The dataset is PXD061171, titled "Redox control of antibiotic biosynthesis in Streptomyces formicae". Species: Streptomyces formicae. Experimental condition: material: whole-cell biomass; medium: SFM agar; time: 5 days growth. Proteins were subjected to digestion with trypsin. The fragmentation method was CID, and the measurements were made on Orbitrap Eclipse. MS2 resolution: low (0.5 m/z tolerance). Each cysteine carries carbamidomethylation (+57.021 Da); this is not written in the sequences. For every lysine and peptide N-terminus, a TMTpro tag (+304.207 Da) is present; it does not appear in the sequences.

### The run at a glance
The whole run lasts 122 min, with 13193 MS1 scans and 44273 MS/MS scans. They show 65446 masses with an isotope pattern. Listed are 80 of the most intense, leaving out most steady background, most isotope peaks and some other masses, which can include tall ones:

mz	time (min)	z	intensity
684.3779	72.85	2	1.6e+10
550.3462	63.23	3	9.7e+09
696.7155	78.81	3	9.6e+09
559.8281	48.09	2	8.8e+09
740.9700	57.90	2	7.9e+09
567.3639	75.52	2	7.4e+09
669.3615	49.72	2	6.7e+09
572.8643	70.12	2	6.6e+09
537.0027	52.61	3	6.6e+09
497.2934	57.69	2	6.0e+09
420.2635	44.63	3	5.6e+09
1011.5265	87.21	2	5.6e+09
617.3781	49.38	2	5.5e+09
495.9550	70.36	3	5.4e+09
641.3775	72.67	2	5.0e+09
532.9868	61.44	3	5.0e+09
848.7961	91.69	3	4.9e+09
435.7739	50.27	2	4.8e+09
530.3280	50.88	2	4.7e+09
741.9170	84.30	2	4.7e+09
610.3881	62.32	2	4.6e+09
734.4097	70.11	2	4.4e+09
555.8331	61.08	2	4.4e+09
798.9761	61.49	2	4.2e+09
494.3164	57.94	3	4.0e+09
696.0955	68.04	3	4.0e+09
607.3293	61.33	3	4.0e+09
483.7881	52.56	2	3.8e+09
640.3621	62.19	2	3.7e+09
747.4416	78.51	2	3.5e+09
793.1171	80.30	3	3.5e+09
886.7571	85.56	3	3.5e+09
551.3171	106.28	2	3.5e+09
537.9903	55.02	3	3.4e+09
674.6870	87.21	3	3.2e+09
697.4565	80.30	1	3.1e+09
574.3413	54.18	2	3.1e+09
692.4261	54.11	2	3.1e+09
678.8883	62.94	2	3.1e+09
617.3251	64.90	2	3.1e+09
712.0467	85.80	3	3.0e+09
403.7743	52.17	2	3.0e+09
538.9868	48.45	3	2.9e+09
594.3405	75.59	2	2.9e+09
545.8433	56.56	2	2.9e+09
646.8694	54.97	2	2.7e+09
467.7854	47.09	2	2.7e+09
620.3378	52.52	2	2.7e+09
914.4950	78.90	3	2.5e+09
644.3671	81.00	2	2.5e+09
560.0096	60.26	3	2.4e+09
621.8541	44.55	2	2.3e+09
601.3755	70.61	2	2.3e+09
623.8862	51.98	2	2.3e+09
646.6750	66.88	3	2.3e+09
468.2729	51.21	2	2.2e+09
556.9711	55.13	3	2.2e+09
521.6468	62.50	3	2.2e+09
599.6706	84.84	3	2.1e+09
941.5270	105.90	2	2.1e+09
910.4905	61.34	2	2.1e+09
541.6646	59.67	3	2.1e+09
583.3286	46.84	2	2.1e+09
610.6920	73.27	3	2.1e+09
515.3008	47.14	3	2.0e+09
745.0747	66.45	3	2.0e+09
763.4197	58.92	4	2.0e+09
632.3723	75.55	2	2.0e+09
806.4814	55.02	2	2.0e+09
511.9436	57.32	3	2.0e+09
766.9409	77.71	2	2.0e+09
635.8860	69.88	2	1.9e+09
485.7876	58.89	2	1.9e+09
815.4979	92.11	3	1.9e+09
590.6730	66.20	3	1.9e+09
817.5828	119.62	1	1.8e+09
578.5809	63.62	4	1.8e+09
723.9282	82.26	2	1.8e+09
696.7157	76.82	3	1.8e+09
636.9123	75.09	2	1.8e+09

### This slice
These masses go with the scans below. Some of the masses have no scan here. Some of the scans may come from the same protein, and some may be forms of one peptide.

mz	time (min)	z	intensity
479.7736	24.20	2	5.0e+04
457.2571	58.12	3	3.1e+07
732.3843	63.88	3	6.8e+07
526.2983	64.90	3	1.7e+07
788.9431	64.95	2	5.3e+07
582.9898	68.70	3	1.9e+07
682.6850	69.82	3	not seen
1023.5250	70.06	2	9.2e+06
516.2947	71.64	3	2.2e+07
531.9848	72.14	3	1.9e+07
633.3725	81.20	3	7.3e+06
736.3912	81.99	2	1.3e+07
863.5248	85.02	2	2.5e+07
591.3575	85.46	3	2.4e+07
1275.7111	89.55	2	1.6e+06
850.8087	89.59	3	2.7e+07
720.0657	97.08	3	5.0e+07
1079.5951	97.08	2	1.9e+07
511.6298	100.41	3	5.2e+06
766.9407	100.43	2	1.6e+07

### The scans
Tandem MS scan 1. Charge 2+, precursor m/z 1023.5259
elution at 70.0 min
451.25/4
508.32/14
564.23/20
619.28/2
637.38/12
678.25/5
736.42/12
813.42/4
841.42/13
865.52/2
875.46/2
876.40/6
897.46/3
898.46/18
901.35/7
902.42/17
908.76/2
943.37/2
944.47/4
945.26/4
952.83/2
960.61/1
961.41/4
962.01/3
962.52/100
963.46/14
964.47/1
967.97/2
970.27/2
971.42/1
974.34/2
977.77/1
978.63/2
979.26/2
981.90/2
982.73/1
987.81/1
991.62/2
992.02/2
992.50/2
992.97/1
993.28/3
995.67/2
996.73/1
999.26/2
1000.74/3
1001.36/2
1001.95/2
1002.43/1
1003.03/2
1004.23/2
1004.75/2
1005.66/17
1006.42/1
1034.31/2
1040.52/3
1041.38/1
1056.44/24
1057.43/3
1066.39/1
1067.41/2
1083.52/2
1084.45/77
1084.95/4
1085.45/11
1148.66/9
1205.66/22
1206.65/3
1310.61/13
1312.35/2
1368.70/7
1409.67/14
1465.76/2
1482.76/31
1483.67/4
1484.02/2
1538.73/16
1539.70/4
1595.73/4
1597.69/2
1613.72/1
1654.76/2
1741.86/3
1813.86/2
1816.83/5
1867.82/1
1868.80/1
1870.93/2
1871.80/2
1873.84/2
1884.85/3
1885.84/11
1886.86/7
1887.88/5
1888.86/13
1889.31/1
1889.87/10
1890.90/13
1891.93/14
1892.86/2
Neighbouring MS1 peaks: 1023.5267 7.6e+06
Peptide: SGDNYGWPEVEGK
Confidence: near certain, 99%
Protein: Glucose/Sorbosone dehydrogenase domain-containing protein (KY5_5667c, A0A291QGX3)
Peak labels: 451.25 y1 | 508.32 y2 | 564.23 b3 | 637.38 y3 | 678.25 b4 | 736.42 y4 | 813.42 a5 | 841.42 b5 | 865.52 y5 | 898.46 b6 | 944.47 y6-H2O | 962.52 y6 | 963.46 y6 isotope | 1056.44 a7 | 1067.41 b7-NH3 | 1084.45 b7 | 1148.66 y7 | 1205.66 y8 | 1206.65 y8 isotope | 1310.61 b9 | 1368.70 y9 | 1409.67 b10 | 1465.76 y10-NH3 | 1482.76 y10 | 1483.67 y10 isotope | 1538.73 b11 | 1539.70 b11 isotope | 1595.73 b12

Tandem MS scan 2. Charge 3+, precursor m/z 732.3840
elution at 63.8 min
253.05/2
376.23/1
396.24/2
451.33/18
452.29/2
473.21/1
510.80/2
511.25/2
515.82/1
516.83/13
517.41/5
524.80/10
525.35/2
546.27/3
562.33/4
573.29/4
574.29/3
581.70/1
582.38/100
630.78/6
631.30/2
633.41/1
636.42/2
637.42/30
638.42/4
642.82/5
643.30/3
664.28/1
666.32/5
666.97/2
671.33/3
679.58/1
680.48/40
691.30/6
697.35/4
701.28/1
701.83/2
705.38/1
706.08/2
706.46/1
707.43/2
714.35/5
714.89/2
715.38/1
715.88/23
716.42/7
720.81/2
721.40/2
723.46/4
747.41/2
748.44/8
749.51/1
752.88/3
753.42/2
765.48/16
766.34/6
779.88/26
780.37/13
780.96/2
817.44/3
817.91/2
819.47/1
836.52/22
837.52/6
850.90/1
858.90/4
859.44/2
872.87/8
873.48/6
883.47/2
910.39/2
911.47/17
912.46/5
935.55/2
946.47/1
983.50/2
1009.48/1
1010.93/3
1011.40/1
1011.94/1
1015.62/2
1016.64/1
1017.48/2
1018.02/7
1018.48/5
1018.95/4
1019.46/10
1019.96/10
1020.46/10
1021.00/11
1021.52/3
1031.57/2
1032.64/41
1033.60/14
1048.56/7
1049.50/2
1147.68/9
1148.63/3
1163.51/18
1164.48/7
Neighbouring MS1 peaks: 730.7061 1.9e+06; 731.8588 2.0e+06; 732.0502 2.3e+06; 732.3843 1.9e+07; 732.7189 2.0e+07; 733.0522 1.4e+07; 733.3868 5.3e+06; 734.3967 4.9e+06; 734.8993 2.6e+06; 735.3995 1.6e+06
Peptide: AGEEGYHDPVAQWK
Confidence: near certain, 99%
Protein: Glucose/Sorbosone dehydrogenase domain-containing protein (KY5_5667c, A0A291QGX3)
Peak labels: 451.33 y1 | 452.29 y1 isotope | 516.83 y6++ | 524.80 b7++ | 562.33 b3 | 582.38 b8++ | 630.78 b9++ | 637.42 y2 | 638.42 y2 isotope | 642.82 y8++ | 680.48 b10++ | 691.30 b4 | 748.44 b5 | 749.51 b5 isotope | 752.88 y10++ | 765.48 y3 | 766.34 y3 isotope | 779.88 b12++ | 817.44 y11++ | 836.52 y4 | 837.52 y4 isotope | 910.39 y13++ | 911.47 b6 | 912.46 b6 isotope | 935.55 y5 | 1015.62 y6-NH3 | 1016.64 y6-NH3 isotope | 1032.64 y6 | 1033.60 y6 isotope | 1048.56 b7 | 1049.50 b7 isotope | 1147.68 y7 | 1148.63 y7 isotope | 1163.51 b8 | 1164.48 b8 isotope

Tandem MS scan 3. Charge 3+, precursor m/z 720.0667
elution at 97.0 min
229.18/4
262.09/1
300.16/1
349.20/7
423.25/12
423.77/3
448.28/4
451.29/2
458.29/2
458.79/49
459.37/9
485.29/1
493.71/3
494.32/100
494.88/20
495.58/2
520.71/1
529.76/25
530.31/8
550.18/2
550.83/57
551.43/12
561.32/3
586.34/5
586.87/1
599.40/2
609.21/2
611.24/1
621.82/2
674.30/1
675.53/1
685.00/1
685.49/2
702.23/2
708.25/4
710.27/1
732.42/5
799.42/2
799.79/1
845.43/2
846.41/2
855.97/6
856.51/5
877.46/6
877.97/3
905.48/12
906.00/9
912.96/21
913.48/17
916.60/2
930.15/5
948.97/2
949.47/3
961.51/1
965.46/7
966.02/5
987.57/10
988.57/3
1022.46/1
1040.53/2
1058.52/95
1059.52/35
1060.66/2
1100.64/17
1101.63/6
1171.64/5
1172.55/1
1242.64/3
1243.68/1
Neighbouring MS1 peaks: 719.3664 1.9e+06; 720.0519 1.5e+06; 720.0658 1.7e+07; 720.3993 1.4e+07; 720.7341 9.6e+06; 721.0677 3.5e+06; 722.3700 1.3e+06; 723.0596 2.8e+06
Peptide: SPWGLAALPDGDLLVSSR
Confidence: near certain, 99%
Protein: Glucose/Sorbosone dehydrogenase domain-containing protein (KY5_5667c, A0A291QGX3)
Peak labels: 349.20 y3 | 423.25 b5++ | 448.28 y4 | 458.79 b6++ | 494.32 b7++ | 529.76 y10++ | 550.83 b8++ | 561.32 y5 | 586.34 y11++ | 732.42 b4 | 855.97 b14++ | 905.48 b15++ | 987.57 b7 | 988.57 b7 isotope | 1040.53 y10-H2O | 1058.52 y10 | 1059.52 y10 isotope | 1100.64 b8 | 1101.63 b8 isotope | 1171.64 y11 | 1172.55 y11 isotope | 1242.64 y12 | 1243.68 y12 isotope

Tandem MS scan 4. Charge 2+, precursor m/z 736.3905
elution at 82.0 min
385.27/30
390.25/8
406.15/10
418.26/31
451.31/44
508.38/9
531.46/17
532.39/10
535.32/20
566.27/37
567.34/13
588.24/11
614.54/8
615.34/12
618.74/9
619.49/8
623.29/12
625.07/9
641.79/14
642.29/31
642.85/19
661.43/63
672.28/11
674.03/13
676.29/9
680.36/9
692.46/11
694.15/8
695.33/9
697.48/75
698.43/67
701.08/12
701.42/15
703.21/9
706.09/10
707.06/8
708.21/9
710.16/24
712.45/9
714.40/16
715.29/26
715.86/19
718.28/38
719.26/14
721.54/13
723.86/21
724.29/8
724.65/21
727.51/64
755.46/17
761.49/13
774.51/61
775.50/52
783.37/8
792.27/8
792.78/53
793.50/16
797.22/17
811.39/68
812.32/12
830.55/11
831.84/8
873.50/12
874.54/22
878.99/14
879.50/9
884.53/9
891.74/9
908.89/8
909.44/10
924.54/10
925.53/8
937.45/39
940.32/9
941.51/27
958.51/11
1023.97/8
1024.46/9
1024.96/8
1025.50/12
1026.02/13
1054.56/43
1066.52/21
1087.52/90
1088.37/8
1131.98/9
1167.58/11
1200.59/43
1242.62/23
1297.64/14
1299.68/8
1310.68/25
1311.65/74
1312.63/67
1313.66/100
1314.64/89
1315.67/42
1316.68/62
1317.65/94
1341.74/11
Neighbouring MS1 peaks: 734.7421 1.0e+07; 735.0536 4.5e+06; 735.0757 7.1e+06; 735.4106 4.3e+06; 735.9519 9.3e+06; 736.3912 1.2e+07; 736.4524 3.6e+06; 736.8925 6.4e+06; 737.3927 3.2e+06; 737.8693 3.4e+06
Peptide: TEFEFELPR
Confidence: near certain, 99%
Protein: Secreted protein (J4032_27350, A0ABY3WRF6)
Peak labels: 385.27 y3 | 406.15 b1 | 535.32 b2 | 661.43 y5 | 727.51 precursor-H2O++ | 811.39 b4 | 812.32 b4 isotope | 937.45 y7 | 958.51 b5 | 1066.52 y8 | 1087.52 b6 | 1088.37 b6 isotope | 1200.59 b7 | 1297.64 b8

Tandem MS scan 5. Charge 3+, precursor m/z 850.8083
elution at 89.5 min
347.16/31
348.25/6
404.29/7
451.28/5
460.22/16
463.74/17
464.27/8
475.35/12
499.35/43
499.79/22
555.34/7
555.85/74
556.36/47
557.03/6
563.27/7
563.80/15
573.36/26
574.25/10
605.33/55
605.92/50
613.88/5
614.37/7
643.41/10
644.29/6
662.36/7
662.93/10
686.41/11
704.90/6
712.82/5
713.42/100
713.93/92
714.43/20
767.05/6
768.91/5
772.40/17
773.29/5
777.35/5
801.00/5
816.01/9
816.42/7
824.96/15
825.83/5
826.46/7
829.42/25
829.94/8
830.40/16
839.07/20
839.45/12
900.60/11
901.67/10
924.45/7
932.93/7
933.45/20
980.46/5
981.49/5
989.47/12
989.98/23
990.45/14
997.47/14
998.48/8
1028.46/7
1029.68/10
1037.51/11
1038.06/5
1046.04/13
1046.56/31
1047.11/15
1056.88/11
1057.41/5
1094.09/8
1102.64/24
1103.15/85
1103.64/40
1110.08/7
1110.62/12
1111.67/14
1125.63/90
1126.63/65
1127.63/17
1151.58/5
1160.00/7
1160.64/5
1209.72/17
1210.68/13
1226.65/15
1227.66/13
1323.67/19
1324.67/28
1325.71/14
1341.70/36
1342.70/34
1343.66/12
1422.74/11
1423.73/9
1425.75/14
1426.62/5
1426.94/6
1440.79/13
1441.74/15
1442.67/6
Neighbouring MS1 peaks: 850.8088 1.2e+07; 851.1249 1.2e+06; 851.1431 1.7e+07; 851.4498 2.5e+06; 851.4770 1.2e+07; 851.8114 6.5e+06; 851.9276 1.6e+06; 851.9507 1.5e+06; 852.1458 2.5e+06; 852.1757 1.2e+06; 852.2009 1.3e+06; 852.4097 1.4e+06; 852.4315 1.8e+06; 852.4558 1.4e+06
Peptide: VAPAEGPALVDTPGADVILIDGR
Confidence: near certain, 99%
Protein: Transcriptional regulatory protein glnR (KY5_3793, A0A291QAT7)
Peak labels: 347.16 y3 | 404.29 b1 | 460.22 y4 | 475.35 b2 | 499.35 b8++ | 555.85 b9++ | 563.80 y11++ | 573.36 y5 | 574.25 y5 isotope | 613.88 y12++ | 643.41 b4 | 686.41 y6 | 713.42 b12++ | 772.40 b5 | 773.29 b5 isotope | 777.35 y15++ | 829.42 b6 | 900.60 y8 | 932.93 b17++ | 989.47 b18++ | 990.45 y20++ | 997.47 b8 | 998.48 b8 isotope | 1028.46 y10 | 1029.68 y21-H2O++ | 1046.56 b19++ | 1102.64 b20++ | 1110.62 b9 | 1125.63 y11 | 1126.63 y11 isotope | 1209.72 b10 | 1210.68 b10 isotope | 1226.65 y12 | 1227.66 y12 isotope | 1323.67 y13-H2O | 1324.67 b11 or y13-NH3 | 1341.70 y13 | 1342.70 y13 isotope | 1422.74 y14-H2O | 1423.73 y14-H2O isotope | 1425.75 b12 | 1426.62 b12 isotope | 1440.79 y14 | 1441.74 y14 isotope

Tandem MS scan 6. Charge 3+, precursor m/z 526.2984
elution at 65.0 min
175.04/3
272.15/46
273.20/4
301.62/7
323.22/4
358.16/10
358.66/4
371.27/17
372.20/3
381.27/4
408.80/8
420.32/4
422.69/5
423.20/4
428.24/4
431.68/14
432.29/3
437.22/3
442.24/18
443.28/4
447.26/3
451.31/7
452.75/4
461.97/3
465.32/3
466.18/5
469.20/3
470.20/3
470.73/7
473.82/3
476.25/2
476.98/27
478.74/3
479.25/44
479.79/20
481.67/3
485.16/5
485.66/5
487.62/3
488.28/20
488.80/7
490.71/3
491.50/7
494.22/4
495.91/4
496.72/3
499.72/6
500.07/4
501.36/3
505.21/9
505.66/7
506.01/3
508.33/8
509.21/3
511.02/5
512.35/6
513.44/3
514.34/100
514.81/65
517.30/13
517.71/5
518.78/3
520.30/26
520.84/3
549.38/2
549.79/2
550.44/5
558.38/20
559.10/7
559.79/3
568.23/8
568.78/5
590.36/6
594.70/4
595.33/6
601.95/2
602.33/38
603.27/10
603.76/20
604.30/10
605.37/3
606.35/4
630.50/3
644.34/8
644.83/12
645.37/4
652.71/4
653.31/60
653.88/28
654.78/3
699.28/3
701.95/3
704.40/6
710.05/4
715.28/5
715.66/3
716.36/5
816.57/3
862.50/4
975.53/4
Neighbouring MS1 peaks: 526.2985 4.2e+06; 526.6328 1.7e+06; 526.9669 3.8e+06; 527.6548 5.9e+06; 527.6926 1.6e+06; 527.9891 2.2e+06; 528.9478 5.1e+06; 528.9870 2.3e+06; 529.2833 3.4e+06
Peptide: ATLNGTLCAVPR
Confidence: near certain, 99%
Protein: Serine--tRNA ligase (serS, A0ABY3X2E1)
Peak labels: 175.04 y1 | 272.15 y2 | 358.16 y6++ | 371.27 y3 | 372.20 y3 isotope | 431.68 b6++ | 442.24 y4 | 443.28 y4 isotope | 479.25 b7-H2O++ | 488.28 b7++ | 520.30 precursor-H2O+++ | 590.36 b3 | 602.33 y5 | 603.27 y5 isotope | 603.76 b9++ | 644.83 b10-H2O++ or b10-NH3++ | 653.31 b10++ | 704.40 b4 | 715.28 y6 | 862.50 b6 | 975.53 b7

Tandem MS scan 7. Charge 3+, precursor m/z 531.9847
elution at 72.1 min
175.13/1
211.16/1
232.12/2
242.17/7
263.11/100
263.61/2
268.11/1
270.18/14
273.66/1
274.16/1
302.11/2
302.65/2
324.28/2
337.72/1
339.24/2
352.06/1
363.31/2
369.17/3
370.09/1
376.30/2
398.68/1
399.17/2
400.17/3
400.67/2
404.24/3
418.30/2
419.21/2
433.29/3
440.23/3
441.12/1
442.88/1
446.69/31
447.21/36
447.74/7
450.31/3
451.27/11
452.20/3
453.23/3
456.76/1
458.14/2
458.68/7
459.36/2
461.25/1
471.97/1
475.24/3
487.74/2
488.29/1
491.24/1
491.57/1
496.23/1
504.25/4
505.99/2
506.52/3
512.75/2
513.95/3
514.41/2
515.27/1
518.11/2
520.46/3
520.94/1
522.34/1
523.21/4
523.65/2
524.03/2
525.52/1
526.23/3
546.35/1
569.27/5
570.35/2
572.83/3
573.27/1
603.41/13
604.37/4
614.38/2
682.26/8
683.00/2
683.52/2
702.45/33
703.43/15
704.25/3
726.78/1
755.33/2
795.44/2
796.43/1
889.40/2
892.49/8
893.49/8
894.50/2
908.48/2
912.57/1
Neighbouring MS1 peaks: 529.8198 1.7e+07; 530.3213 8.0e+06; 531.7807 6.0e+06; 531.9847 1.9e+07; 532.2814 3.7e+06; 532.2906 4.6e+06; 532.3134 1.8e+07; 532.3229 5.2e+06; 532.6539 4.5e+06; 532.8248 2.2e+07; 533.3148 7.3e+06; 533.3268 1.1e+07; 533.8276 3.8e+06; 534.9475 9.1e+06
Peptide: QLGVPLLEAHGR
Confidence: near certain, 99%
Protein: HTH lysR-type domain-containing protein (KY5_2783c, A0A291Q7V7)
Peak labels: 369.17 y3 | 433.29 b1 | 440.23 y4 | 447.21 y8++ | 569.27 y5 | 570.35 y5 isotope | 603.41 b3 | 682.26 y6 | 702.45 b4 | 703.43 b4 isotope | 892.49 y8

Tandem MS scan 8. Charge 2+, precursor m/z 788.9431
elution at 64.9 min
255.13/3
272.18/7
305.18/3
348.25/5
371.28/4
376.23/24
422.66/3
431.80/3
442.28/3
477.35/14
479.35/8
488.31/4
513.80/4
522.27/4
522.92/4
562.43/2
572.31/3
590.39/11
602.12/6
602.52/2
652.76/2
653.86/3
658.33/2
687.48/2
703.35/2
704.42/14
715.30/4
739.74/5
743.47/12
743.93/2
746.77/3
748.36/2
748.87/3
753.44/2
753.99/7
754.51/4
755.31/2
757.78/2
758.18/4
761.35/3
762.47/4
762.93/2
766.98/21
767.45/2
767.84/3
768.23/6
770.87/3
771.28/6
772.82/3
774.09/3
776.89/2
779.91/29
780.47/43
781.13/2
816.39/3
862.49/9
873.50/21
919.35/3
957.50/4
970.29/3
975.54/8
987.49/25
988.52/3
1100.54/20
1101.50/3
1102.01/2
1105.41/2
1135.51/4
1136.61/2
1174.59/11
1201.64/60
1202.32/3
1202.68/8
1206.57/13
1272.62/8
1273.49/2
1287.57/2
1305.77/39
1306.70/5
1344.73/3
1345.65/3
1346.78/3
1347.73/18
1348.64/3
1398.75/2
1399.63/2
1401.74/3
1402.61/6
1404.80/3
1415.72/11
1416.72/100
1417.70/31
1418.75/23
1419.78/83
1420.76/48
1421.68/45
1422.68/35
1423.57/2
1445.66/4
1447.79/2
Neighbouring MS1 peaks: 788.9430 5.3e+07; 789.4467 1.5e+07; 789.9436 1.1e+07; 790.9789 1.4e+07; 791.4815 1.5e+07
The same neutral mass as scan 6, in a different charge state and at about the same time. Shared peaks include scan 6's b3, b4, b6, b7, y2, y3, y4 and y6.
Peptide: ATLNGTLCAVPR
Confidence: near certain, 99%
Protein: Serine--tRNA ligase (serS, A0ABY3X2E1)
Peak labels: 255.13 y2-NH3 | 272.18 y2 | 348.25 a1 | 371.28 y3 | 376.23 b1 | 442.28 y4 | 477.35 b2 | 562.43 a3 | 572.31 b3-H2O | 590.39 b3 | 687.48 b4-NH3 | 704.42 b4 | 715.30 y6 | 743.47 b5-H2O | 779.91 precursor-H2O++ | 816.39 y7 | 862.49 b6 | 873.50 y8 | 957.50 b7-H2O | 975.54 b7 | 987.49 y9 | 988.52 y9 isotope | 1100.54 y10 | 1101.50 y10 isotope | 1201.64 y11 | 1206.57 b9 | 1305.77 b10 | 1306.70 b10 isotope

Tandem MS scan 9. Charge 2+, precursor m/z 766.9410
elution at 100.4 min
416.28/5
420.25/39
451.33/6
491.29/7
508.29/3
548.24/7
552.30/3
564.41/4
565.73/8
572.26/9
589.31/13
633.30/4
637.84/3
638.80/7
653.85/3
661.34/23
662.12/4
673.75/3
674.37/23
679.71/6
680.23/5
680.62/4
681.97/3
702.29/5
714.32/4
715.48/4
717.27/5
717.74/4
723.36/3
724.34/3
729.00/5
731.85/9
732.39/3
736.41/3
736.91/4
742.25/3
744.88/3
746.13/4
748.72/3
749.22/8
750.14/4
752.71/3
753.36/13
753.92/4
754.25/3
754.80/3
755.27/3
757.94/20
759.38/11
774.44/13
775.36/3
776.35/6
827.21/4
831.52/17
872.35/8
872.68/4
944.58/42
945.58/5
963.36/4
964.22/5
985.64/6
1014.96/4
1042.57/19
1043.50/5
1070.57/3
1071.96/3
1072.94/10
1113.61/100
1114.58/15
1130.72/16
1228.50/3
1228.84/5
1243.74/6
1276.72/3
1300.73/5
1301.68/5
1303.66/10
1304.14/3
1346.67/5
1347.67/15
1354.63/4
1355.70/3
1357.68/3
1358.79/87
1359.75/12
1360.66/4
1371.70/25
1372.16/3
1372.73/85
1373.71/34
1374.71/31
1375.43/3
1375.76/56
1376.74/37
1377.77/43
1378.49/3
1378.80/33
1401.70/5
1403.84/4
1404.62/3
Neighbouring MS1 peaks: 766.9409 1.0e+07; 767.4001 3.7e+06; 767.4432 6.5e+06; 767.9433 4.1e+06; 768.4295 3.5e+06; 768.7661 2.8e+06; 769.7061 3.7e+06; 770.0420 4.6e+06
Peptide: DAGLLGIWLDR
Confidence: near certain, 99%
Protein: FMN hydrolase, 5-Amino-6-(5'-phosphoribitylamino)uracil phosphatase (KY5_5726, A0A291QGY6)
Peak labels: 420.25 b1 | 491.29 b2 | 548.24 b3 | 572.26 y4-NH3 | 589.31 y4 | 633.30 a4 | 661.34 b4 | 757.94 precursor-H2O++ | 759.38 y6 | 774.44 b5 | 775.36 b5 isotope | 831.52 b6 | 944.58 b7 | 945.58 b7 isotope | 985.64 y8 | 1042.57 y9 | 1043.50 y9 isotope | 1113.61 y10 | 1114.58 y10 isotope | 1130.72 b8 | 1243.74 b9 | 1358.79 b10 | 1359.75 b10 isotope

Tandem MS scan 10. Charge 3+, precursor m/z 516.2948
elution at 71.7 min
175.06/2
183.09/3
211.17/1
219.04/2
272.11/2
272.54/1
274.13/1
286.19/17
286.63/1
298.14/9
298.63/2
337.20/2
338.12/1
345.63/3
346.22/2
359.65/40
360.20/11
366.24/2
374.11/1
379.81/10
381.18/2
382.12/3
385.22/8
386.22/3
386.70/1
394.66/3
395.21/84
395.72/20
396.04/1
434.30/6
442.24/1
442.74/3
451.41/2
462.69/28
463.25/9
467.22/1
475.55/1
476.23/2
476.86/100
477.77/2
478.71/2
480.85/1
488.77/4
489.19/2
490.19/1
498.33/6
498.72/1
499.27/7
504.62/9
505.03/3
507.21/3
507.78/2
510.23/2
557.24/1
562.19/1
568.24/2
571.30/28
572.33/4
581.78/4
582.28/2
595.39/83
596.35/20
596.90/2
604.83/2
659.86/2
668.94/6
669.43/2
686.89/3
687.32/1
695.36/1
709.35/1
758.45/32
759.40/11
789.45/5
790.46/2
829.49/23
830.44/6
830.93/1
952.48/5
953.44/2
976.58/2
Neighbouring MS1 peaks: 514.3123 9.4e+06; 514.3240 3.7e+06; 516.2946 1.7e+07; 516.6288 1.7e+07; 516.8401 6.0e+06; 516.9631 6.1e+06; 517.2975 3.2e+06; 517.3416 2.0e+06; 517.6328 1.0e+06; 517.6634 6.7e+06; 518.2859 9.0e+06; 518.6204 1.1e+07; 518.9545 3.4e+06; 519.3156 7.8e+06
Peptide: EHFAYPLPIR
Confidence: near certain, 99%
Protein: Putative cytochrome P450 hydroxylase (KY5_0744, A0A291Q2D2)
Peak labels: 175.06 y1 | 286.19 b2++ | 298.14 y5++ | 359.65 b3++ | 379.81 y6++ | 385.22 y3 | 386.22 y3 isotope | 395.21 b4++ | 434.30 b1 | 476.86 b5++ | 488.77 y8++ | 498.33 y4 | 571.30 b2 | 572.33 b2 isotope | 581.78 b7++ | 595.39 y5 | 596.35 y5 isotope | 686.89 b9++ | 758.45 y6 | 759.40 y6 isotope | 789.45 b4 | 790.46 b4 isotope | 829.49 y7 | 830.44 y7 isotope | 952.48 b5 | 953.44 b5 isotope

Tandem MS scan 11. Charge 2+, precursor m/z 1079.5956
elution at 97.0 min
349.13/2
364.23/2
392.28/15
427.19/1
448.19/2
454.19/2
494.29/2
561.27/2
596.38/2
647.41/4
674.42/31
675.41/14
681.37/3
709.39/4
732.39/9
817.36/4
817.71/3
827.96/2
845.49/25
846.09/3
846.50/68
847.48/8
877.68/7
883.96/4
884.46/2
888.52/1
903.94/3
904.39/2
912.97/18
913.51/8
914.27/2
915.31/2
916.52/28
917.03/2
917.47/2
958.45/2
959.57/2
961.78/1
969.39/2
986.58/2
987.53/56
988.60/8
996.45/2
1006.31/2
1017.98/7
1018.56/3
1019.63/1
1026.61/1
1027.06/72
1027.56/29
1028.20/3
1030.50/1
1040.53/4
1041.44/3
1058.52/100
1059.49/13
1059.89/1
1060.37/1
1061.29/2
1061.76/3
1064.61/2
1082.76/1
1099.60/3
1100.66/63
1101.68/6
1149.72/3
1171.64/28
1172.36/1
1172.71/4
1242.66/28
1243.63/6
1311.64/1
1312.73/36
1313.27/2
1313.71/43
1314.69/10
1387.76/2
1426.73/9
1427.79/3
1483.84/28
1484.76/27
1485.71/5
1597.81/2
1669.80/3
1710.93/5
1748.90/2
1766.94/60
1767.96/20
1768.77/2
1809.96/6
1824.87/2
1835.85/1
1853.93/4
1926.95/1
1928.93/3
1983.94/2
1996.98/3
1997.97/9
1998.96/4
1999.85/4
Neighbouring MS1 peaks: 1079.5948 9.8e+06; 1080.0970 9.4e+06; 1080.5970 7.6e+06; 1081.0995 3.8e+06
Same neutral mass as scan 3, in a different charge state and at about the same time. The peaks in common include scan 3's b4, b7, b8, y10, y11 and y12.
Peptide: SPWGLAALPDGDLLVSSR
Confidence: near certain, 99%
Protein: Glucose/Sorbosone dehydrogenase domain-containing protein (KY5_5667c, A0A291QGX3)
Peak labels: 364.23 a1 | 392.28 b1 | 647.41 a3 | 674.42 y6 | 675.41 b3 | 732.39 b4 | 817.36 a5 | 845.49 b5 | 846.50 y8 | 847.48 y8 isotope | 883.96 y17++ | 916.52 b6 | 959.57 a7 | 987.53 b7 | 988.60 b7 isotope | 1040.53 y10-H2O | 1058.52 y10 | 1059.49 y10 isotope | 1100.66 b8 | 1101.68 b8 isotope | 1171.64 y11 | 1242.66 y12 | 1243.63 y12 isotope | 1312.73 b10 | 1313.71 y13 | 1314.69 y13 isotope | 1426.73 y14 | 1427.79 y14 isotope | 1483.84 y15 | 1597.81 b13 | 1669.80 y16 | 1710.93 b14 | 1766.94 y17 | 1767.96 y17 isotope | 1809.96 b15

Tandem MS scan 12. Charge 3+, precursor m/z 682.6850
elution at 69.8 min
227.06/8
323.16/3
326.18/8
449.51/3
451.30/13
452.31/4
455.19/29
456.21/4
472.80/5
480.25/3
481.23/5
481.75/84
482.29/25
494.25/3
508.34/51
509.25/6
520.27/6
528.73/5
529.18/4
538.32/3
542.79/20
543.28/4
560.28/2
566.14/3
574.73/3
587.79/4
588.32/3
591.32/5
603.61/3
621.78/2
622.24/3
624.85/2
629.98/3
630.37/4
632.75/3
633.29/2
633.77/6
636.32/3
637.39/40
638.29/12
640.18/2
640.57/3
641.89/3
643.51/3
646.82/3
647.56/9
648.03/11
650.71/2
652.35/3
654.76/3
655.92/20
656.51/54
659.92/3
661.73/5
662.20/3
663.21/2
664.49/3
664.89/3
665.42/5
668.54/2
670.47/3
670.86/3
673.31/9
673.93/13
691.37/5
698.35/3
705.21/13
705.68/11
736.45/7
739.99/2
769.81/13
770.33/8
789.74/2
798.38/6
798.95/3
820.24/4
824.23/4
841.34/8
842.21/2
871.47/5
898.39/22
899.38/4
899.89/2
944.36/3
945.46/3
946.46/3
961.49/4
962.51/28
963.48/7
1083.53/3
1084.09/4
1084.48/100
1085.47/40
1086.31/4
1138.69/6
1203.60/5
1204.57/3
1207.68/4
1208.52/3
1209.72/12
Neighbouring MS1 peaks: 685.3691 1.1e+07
Same neutral mass as scan 1, in a different charge state and at about the same time. Shared peaks include that scan's b5, b6, b7, y1, y2, y3, y4 and y6.
Peptide: SGDNYGWPEVEGK
Confidence: near certain, 99%
Protein: Glucose/Sorbosone dehydrogenase domain-containing protein (KY5_5667c, A0A291QGX3)
Peak labels: 451.30 y1 | 452.31 y1 isotope | 481.75 y6++ | 508.34 y2 | 509.25 y2 isotope | 542.79 b7++ | 637.39 y3 | 638.29 y3 isotope | 655.92 b9++ | 705.21 b10++ | 736.45 y4 | 769.81 b11++ | 841.34 b5 | 842.21 b5 isotope | 898.39 b6 | 899.38 b6 isotope | 962.51 y6 | 963.48 y6 isotope | 1084.48 b7 | 1085.47 b7 isotope

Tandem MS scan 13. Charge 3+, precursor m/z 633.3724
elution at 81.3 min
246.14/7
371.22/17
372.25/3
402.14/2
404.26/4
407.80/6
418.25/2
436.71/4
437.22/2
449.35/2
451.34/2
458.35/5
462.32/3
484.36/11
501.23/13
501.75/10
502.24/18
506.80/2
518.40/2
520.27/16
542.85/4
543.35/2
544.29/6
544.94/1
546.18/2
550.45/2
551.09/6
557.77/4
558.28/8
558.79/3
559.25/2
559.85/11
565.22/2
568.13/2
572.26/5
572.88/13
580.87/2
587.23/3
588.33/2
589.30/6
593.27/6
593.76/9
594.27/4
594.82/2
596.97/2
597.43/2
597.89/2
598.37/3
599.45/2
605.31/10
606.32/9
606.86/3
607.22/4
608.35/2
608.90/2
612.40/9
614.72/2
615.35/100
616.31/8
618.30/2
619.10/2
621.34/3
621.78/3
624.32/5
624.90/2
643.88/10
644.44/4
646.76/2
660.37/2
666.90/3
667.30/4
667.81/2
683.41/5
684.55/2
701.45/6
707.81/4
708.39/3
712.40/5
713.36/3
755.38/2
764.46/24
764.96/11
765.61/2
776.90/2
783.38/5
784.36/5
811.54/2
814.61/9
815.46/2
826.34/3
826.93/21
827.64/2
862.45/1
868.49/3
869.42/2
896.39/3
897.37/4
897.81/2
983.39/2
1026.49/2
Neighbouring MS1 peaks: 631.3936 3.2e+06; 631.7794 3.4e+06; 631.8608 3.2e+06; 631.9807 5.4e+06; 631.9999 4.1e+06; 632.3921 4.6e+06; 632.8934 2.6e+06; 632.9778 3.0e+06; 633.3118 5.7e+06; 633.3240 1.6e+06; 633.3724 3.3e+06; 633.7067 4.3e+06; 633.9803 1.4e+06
Peptide: VPSLITN[+0.9840]GQAQLPVR
Confidence: very likely, 90%
Protein: Putative cytochrome P450 hydroxylase (KY5_0744, A0A291Q2D2)
Peak labels: 371.22 y3 | 372.25 y3 isotope | 404.26 b1 | 484.36 y4 | 501.23 b2 | 542.85 y10++ | 612.40 y5 | 643.88 b10++ | 683.41 y6 | 684.55 y6 isotope | 701.45 b4 | 764.46 b12++ | 811.54 y7 | 814.61 b5 | 815.46 b5 isotope | 868.49 y8 | 869.42 y8 isotope

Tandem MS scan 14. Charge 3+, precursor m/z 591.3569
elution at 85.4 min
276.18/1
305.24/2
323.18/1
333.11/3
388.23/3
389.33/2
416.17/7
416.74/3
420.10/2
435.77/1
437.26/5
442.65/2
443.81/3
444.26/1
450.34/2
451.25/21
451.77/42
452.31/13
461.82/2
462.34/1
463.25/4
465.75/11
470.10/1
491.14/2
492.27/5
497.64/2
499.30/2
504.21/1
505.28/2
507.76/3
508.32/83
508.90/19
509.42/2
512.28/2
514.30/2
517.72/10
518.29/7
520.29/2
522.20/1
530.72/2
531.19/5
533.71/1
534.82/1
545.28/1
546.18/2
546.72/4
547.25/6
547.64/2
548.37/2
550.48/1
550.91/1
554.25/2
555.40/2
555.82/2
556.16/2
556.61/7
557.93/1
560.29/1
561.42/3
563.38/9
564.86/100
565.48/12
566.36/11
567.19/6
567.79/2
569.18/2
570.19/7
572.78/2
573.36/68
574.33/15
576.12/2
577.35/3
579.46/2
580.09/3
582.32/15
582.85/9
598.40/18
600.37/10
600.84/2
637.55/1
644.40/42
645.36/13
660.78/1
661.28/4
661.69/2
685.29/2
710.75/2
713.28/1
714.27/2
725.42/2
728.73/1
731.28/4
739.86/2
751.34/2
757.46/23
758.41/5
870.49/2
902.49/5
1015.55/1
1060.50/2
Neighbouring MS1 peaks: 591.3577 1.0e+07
Peptide: VVAAGEALLAPTVTR
Confidence: near certain, 99%
Protein: DNA-binding response regulator, LuxR family (KY5_4262, A0A291QBV3)
Peak labels: 451.77 b7++ | 508.32 b8++ | 573.36 y5 | 644.40 y6 | 757.46 y7 | 758.41 y7 isotope | 870.49 y8 | 902.49 b7

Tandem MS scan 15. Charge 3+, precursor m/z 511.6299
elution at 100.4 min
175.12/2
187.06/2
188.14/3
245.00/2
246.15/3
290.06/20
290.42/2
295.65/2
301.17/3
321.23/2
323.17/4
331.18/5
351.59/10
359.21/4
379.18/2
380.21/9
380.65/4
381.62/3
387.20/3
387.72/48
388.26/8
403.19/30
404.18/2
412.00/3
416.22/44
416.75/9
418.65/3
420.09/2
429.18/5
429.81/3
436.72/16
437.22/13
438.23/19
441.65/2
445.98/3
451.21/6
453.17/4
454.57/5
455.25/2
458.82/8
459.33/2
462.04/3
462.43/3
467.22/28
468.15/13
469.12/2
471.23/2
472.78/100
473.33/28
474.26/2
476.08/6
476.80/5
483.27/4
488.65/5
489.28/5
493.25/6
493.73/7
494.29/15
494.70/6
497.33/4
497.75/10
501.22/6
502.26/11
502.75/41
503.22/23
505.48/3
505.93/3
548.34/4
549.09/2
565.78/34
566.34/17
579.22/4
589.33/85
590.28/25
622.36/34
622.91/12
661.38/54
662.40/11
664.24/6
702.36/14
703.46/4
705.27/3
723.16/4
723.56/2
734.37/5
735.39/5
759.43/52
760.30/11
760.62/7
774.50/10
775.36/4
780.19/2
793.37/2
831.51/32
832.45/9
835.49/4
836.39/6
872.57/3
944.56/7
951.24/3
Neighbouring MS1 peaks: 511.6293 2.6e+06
The same neutral mass as scan 9, at another charge and at about the same time. Shared peaks include scan 9's b1, b3, b4, b5, b6, b7, y4 and y6.
Peptide: DAGLLGIWLDR
Confidence: near certain, 99%
Protein: FMN hydrolase, 5-Amino-6-(5'-phosphoribitylamino)uracil phosphatase (KY5_5726, A0A291QGY6)
Peak labels: 175.12 y1 | 290.06 y2 | 351.59 y5++ | 380.21 y6++ | 387.72 b5++ | 403.19 y3 | 404.18 y3 isotope | 416.22 b6++ | 420.09 b1 | 436.72 y7++ | 472.78 b7++ | 493.25 y8++ | 548.34 b3 | 565.78 b8++ | 589.33 y4 | 590.28 y4 isotope | 622.36 b9++ | 661.38 b4 | 662.40 b4 isotope | 702.36 y5 | 703.46 y5 isotope | 759.43 y6 | 760.30 y6 isotope | 774.50 b5 | 775.36 b5 isotope | 831.51 b6 | 832.45 b6 isotope | 872.57 y7 | 944.56 b7

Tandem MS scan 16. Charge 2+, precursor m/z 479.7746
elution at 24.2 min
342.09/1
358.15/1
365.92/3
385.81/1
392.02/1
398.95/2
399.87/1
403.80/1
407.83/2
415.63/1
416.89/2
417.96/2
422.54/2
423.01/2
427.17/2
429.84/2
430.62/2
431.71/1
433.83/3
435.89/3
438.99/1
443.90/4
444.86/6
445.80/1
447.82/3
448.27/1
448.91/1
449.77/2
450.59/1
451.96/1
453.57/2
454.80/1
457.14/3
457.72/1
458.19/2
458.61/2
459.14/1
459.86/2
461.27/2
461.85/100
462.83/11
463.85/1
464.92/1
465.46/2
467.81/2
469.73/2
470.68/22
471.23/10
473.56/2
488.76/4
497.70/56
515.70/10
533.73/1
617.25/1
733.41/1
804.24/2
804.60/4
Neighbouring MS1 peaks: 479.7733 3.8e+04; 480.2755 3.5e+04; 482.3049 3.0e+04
Peptide: unknown

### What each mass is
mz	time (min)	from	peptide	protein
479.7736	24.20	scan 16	unknown	-
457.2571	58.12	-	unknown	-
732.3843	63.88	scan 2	AGEEGYHDPVAQWK	Glucose/Sorbosone dehydrogenase domain-containing protein (A0A291QGX3)
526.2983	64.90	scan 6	ATLNGTLCAVPR	serS
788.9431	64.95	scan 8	ATLNGTLCAVPR	serS
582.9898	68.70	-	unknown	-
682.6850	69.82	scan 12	SGDNYGWPEVEGK	Glucose/Sorbosone dehydrogenase domain-containing protein (A0A291QGX3)
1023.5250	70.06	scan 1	SGDNYGWPEVEGK	Glucose/Sorbosone dehydrogenase domain-containing protein (A0A291QGX3)
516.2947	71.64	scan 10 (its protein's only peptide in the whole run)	EHFAYPLPIR	Putative cytochrome P450 hydroxylase (A0A291Q2D2) (rests on one peptide)
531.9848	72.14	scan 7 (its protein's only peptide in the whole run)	QLGVPLLEAHGR	HTH lysR-type domain-containing protein (A0A291Q7V7) (rests on one peptide)
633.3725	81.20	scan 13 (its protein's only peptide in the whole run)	VPSLITN[+0.9840]GQAQLPVR	Putative cytochrome P450 hydroxylase (A0A291Q2D2) (rests on one peptide)
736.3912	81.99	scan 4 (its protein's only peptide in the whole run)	TEFEFELPR	Secreted protein (A0ABY3WRF6) (rests on one peptide)
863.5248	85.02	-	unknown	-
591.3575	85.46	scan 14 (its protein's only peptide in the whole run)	VVAAGEALLAPTVTR	DNA-binding response regulator, LuxR family (A0A291QBV3) (rests on one peptide)
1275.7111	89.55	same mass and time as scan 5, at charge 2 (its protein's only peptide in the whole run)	VAPAEGPALVDTPGADVILIDGR	Transcriptional regulatory protein glnR (A0A291QAT7) (rests on one peptide)
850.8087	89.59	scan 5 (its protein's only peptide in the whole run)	VAPAEGPALVDTPGADVILIDGR	Transcriptional regulatory protein glnR (A0A291QAT7) (rests on one peptide)
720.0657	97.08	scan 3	SPWGLAALPDGDLLVSSR	Glucose/Sorbosone dehydrogenase domain-containing protein (A0A291QGX3)
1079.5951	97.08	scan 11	SPWGLAALPDGDLLVSSR	Glucose/Sorbosone dehydrogenase domain-containing protein (A0A291QGX3)
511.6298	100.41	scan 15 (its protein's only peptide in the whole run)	DAGLLGIWLDR	FMN hydrolase, 5-Amino-6-(5'-phosphoribitylamino)uracil phosphatase (A0A291QGY6) (rests on one peptide)
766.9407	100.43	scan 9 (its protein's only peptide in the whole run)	DAGLLGIWLDR	FMN hydrolase, 5-Amino-6-(5'-phosphoribitylamino)uracil phosphatase (A0A291QGY6) (rests on one peptide)

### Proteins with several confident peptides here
- Scans 1, 2, 3, 11 and 12: 3 peptides of Glucose/Sorbosone dehydrogenase domain-containing protein (KY5_5667c, A0A291QGX3). These scans cover residues 64-81 and 264-290 of its 378 residues.
- Scans 10 and 13: 2 peptides of Putative cytochrome P450 hydroxylase (KY5_0744, A0A291Q2D2). These scans cover residues 154-163 and 403-417 of its 422 residues.